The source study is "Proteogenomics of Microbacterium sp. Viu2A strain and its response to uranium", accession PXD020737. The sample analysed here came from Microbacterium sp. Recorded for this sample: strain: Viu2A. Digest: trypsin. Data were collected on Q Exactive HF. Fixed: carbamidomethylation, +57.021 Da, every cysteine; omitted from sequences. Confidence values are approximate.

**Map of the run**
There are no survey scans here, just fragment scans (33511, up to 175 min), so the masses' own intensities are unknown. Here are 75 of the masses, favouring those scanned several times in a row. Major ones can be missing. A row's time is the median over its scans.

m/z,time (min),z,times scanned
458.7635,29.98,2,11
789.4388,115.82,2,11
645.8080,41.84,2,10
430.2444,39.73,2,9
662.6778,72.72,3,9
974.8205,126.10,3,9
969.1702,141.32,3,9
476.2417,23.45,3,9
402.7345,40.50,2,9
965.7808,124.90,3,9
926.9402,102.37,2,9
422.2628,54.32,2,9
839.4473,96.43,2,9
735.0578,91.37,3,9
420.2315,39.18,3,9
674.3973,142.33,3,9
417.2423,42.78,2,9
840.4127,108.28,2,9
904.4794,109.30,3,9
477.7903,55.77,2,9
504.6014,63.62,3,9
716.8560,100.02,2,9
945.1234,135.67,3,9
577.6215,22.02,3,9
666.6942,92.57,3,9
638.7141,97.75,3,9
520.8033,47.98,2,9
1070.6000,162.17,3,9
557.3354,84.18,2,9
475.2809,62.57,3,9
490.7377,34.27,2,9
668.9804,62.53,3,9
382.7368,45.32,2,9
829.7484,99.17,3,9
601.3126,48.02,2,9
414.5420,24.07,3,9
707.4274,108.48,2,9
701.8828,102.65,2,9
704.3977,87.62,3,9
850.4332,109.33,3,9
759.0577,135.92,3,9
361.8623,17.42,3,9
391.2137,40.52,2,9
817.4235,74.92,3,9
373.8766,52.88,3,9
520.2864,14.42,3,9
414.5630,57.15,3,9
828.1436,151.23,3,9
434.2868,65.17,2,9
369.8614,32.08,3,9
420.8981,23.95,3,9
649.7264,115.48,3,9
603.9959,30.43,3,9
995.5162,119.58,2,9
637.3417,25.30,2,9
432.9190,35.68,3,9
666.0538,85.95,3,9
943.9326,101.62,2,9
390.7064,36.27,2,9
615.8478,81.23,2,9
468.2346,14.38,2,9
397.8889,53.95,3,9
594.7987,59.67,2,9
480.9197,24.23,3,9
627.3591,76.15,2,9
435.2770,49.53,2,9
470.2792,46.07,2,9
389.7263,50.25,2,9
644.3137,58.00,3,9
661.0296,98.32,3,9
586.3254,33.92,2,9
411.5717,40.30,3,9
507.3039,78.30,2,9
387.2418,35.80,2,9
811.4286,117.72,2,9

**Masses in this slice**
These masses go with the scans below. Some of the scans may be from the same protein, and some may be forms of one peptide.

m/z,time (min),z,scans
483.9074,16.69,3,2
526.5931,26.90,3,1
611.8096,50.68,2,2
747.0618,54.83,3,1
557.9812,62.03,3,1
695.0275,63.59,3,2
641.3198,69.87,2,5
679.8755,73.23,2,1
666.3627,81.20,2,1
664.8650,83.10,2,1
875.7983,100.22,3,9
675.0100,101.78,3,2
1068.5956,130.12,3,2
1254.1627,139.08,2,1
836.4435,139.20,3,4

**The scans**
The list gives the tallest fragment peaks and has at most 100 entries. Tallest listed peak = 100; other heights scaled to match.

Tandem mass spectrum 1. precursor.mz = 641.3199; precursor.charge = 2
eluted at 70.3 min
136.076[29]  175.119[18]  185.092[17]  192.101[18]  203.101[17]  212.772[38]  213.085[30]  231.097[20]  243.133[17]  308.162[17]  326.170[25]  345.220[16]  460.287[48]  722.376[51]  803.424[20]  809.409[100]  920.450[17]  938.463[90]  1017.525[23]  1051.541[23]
Proposed sequence: ETIESFDAITR
Confidence in the match: 99%
Peak annotations: y1 = 175.119, a2 = 203.101, b2-18 = 213.085, b2 = 231.097, internal IE = 243.133, b3-18 = 326.170, y4 = 460.287, y6 = 722.376, y7 = 809.409, y8-18 = 920.450, y8 = 938.463, y9 = 1051.541

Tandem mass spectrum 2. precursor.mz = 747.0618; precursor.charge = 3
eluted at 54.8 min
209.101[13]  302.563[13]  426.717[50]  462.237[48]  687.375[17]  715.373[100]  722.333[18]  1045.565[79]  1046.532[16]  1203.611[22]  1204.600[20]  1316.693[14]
Proposed sequence: RSEGVSVHAIGTPLITNSDGTK
Confidence in the match: 90%
Peak annotations: internal HA = 209.101, b8^2 = 426.717, b9^2 = 462.237, a7 = 687.375, b7 = 715.373, y7 = 722.333, y10 = 1045.565, y12 = 1203.611, y13 = 1316.693

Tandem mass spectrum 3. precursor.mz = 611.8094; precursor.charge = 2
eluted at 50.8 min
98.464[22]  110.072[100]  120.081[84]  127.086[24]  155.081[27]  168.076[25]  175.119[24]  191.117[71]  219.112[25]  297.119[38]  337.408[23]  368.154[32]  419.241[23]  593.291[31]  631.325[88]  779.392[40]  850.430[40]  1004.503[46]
Proposed sequence: FAGPASVGPYEK
Confidence in the match: 90%
Peak annotations: immonium F = 120.081, internal GP-28 = 127.086, internal GP = 155.081, a2 = 191.117, b2 = 219.112, y5 = 593.291, y7 = 779.392, y8 = 850.430, y10 = 1004.503

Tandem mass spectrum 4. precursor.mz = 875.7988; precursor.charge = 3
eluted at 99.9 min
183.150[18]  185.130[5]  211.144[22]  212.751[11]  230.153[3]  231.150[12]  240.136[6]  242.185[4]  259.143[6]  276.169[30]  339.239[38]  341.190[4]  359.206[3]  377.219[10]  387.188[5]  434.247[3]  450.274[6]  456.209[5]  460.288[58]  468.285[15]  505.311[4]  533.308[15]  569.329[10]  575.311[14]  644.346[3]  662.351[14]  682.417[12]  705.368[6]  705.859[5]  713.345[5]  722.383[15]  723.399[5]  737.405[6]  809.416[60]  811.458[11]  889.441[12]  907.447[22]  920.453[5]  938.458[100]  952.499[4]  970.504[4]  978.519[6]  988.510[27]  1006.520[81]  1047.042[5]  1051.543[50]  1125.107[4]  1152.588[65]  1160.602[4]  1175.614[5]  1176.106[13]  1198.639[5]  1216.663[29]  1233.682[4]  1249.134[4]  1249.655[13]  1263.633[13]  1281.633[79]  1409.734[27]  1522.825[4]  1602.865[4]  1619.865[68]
Against scan 1, the neutral mass is about 1343.75 Da heavier. The peaks in common include that scan's y4, y6, y7, y8 and y9.
Proposed sequence: KFTGVEGSTVPLKETIESFDAITR
Confidence in the match: 99%
Peak annotations: internal PL-28 = 183.150, internal AI = 185.130, internal PL = 211.144, internal LK = 242.185, b2-17 = 259.143, b2 = 276.169, internal PLK = 339.239, b3-18 = 359.206, b3 = 377.219, internal TGVE = 387.188, y4 = 460.288, internal PLKE = 468.285, a5 = 505.311, b5 = 533.308, internal PLKET = 569.329, y5 = 575.311, b6-18 = 644.346, b6 = 662.351, internal PLKETI = 682.417, y12^2 = 705.368, y6 = 722.383, b14^2 = 737.405, y7 = 809.416, b9-18 = 889.441, b9 = 907.447, y8-18 = 920.453, y8 = 938.458, b18^2 = 952.499, a10 = 978.519, b10-18 = 988.510, b10 = 1006.520, y19^2 = 1047.042, y9 = 1051.543, y10 = 1152.588, b22^2 = 1175.614, b22^2 M+1 = 1176.106, b12-18 = 1198.639, b12 = 1216.663, y23^2 = 1249.134, y11-18 = 1263.633, y11 = 1281.633, y12 = 1409.734, y13 = 1522.825, y14 = 1619.865

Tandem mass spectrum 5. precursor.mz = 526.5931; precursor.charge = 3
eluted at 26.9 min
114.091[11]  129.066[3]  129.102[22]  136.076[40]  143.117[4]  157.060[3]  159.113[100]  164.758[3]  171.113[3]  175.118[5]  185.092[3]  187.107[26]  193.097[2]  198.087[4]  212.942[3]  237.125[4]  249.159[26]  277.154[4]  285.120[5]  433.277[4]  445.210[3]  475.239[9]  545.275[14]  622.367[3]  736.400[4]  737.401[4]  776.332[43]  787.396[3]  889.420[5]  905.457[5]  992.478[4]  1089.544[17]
Proposed sequence: SVAGSSPSDEIDKASK
Confidence in the match: 90%
Peak annotations: internal AG = 129.066, y1-18 = 129.102, internal VA-28 = 143.117, a2 = 159.113, internal VA = 171.113, internal SP = 185.092, b2 = 187.107, y4 = 433.277, y10^2 = 545.275, y8 = 905.457, y10 = 1089.544

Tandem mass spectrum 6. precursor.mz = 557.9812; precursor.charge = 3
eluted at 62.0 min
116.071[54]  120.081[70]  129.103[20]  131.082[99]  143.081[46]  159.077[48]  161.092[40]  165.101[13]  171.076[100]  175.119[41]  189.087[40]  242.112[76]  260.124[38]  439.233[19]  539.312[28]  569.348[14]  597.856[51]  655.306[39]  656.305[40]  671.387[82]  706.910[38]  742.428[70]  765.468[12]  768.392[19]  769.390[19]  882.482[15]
Proposed sequence: STAAFGGQGIILPQRR
Confidence in the match: 90%
Peak annotations: immonium F = 120.081, internal AA = 143.081, a2 = 161.092, b2-18 = 171.076, y1 = 175.119, b2 = 189.087, b3-18 = 242.112, b3 = 260.124, y10^2 = 569.348, y11^2 = 597.856, y12^2 = 671.387, y13^2 = 706.910, y14^2 = 742.428, y6-17 = 765.468

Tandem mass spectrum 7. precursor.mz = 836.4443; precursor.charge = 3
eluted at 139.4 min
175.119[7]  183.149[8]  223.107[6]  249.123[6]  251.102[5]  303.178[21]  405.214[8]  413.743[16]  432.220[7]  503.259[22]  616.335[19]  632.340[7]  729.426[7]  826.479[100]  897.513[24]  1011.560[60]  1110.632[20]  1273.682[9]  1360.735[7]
Proposed sequence: GVFTNIVSETVSYVNAPLLAEQR
Confidence in the match: 99%
Peak annotations: y1 = 175.119, internal SY-28 = 223.107, internal FT = 249.123, internal SY = 251.102, y2 = 303.178, b4 = 405.214, y7^2 = 413.743, y3 = 432.220, y4 = 503.259, b6 = 632.340, y6 = 729.426, y7 = 826.479, y8 = 897.513, y9 = 1011.560, y10 = 1110.632, y11 = 1273.682, y12 = 1360.735

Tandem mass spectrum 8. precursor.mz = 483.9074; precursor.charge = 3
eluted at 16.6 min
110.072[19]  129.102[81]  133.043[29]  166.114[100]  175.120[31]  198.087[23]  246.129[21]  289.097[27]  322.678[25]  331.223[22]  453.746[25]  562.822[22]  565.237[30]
Proposed sequence: QDGKDYVPTDRR
Confidence in the match: 90%
Peak annotations: y2^2 = 166.114, y1 = 175.120, y5^2 = 322.678, y2 = 331.223, y7^2 = 453.746

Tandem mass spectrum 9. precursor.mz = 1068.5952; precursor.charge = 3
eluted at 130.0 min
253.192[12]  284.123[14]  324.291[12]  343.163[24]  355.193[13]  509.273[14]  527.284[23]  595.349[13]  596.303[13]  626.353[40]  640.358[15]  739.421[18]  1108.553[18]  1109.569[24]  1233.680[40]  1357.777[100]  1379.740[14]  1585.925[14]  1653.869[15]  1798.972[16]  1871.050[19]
Proposed sequence: LALGGDLVPDAVNVAGGVIDPYVRPGISLVEK
Confidence in the match: 60%
Lower-ranked matches: another sequence or form (40%)
Peak annotations: internal PDA = 284.123, internal PGIS = 355.193, b6-18 = 509.273, b6 = 527.284, internal PDAVNV = 596.303, b7 = 640.358, b8 = 739.421, y12 = 1357.777, y14 = 1585.925, y17 = 1798.972

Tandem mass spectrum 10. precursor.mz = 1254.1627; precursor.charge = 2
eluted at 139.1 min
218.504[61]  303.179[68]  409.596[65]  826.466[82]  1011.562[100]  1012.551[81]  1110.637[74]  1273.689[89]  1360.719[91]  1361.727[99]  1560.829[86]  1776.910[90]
Same neutral mass as scan 7, in a different charge state and at about the same time. Recurring here: scan 7's y2, y7, y9, y10, y11 and y12.
Proposed sequence: GVFTNIVSETVSYVNAPLLAEQR
Confidence in the match: 90%
Peak annotations: y2 = 303.179, y7 = 826.466, y9 = 1011.562, y10 = 1110.637, y11 = 1273.689, y12 = 1360.719, y12 M+1 = 1361.727, y14 = 1560.829, y16 = 1776.910

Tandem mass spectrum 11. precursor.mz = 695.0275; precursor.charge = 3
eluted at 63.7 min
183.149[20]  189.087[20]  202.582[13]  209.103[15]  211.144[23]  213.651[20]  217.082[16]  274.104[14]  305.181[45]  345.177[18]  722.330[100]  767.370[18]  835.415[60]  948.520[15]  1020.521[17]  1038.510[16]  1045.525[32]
Proposed sequence: SEGVSVHAIGTPLITNSDGTK
Confidence in the match: 90%
Peak annotations: internal PL-28 = 183.149, a2 = 189.087, internal HA = 209.103, internal PL = 211.144, b2 = 217.082, b3 = 274.104, y3 = 305.181, y7 = 722.330, b8 = 767.370, y8 = 835.415, b11-18 = 1020.521, b11 = 1038.510

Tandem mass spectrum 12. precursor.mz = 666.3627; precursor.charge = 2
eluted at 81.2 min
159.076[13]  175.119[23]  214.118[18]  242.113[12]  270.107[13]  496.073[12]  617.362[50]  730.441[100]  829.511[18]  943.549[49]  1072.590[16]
Proposed sequence: TGTENVITLIDR
Confidence in the match: 99%
Peak annotations: b2 = 159.076, y1 = 175.119, internal NV = 214.118, b3-18 = 242.113, y5 = 617.362, y6 = 730.441, y7 = 829.511, y8 = 943.549, y9 = 1072.590

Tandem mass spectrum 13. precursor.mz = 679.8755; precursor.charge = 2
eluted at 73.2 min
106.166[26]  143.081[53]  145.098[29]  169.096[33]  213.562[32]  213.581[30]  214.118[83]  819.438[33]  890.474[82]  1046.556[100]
Proposed sequence: AAAVGVAFEGTPLR
Confidence in the match: 90%
Peak annotations: b2 = 143.081, b3 = 214.118, y7 = 819.438, y8 = 890.474, y10 = 1046.556

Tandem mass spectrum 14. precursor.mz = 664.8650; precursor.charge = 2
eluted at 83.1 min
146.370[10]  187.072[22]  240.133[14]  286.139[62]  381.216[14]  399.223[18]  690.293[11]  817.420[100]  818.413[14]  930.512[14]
Proposed sequence: EGVIIPWTTQGK
Confidence in the match: 90%
Peak annotations: b2 = 187.072, b3 = 286.139, b4-18 = 381.216, b4 = 399.223, y7 = 817.420, y8 = 930.512

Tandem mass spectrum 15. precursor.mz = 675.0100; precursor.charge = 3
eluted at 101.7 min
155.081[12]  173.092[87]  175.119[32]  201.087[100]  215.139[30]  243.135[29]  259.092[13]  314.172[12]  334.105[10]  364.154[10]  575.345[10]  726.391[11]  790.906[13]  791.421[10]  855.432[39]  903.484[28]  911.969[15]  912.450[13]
Proposed sequence: AEIEEYAELVATEPFRR
Confidence in the match: 90%
Peak annotations: a2 = 173.092, y1 = 175.119, b2 = 201.087, internal EI-28 = 215.139, internal EI = 243.135, internal EE = 259.092, b3 = 314.172, internal EYA = 364.154, y4 = 575.345, y12^2 = 726.391, y13^2 = 790.906, y14^2 = 855.432, y15^2 = 911.969

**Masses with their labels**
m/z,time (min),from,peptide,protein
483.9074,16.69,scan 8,QDGKDYVPTDRR,Putative carbon starvation protein (A0A4Y4BA33)
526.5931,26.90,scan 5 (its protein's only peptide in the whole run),SVAGSSPSDEIDKASK,PLDc N-terminal domain-containing protein (A0AAJ5SJV6) (rests on one peptide)
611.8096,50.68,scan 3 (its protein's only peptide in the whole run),FAGPASVGPYEK,Uncharacterized protein (A0ACD4BAE3) (rests on one peptide)
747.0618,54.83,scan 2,RSEGVSVHAIGTPLITNSDGTK,tyrS
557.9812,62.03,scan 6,STAAFGGQGIILPQRR,rlmB
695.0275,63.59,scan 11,SEGVSVHAIGTPLITNSDGTK,tyrS
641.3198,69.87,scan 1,ETIESFDAITR,atpD
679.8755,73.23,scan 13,AAAVGVAFEGTPLR,UDP-N-acetylglucosamine--N-acetylmuramyl-(Pentapeptide) pyrophosphoryl-undecaprenol N-acetylglucosamine transferase (A0ACD4BA64)
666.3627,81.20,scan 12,TGTENVITLIDR,UDP-N-acetylglucosamine--N-acetylmuramyl-(Pentapeptide) pyrophosphoryl-undecaprenol N-acetylglucosamine transferase (A0ACD4BA64)
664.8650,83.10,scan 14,EGVIIPWTTQGK,uvrA
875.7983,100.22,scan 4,KFTGVEGSTVPLKETIESFDAITR,atpD
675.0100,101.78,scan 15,AEIEEYAELVATEPFRR,a variant or close relative of tyrS
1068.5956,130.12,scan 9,LALGGDLVPDAVNVAGGVIDPYVRPGISLVEK (uncertain),"serA, if the peptide is right"
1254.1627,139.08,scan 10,GVFTNIVSETVSYVNAPLLAEQR,serA
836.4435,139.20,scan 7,GVFTNIVSETVSYVNAPLLAEQR,serA

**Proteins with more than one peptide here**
- Scans 1 and 4: 2 peptides of F0F1 ATP synthase subunit beta (atpD, A0ACD4B2A3, Microbacterium maritypicum). These scans cover residues 429-452 of its 484 residues.
- Scans 2, 11 and 15: 3 peptides of Tyrosine--tRNA ligase (tyrS, A0AAD3ZYT3, Microbacterium maritypicum) or of its close relatives.
- Scans 12 and 13: 2 peptides of UDP-N-acetylglucosamine--N-acetylmuramyl-(Pentapeptide) pyrophosphoryl-undecaprenol N-acetylglucosamine transferase (NMQ05_07175, A0ACD4BA64, Microbacterium maritypicum). These scans cover residues 139-152 and 342-353 of its 358 residues.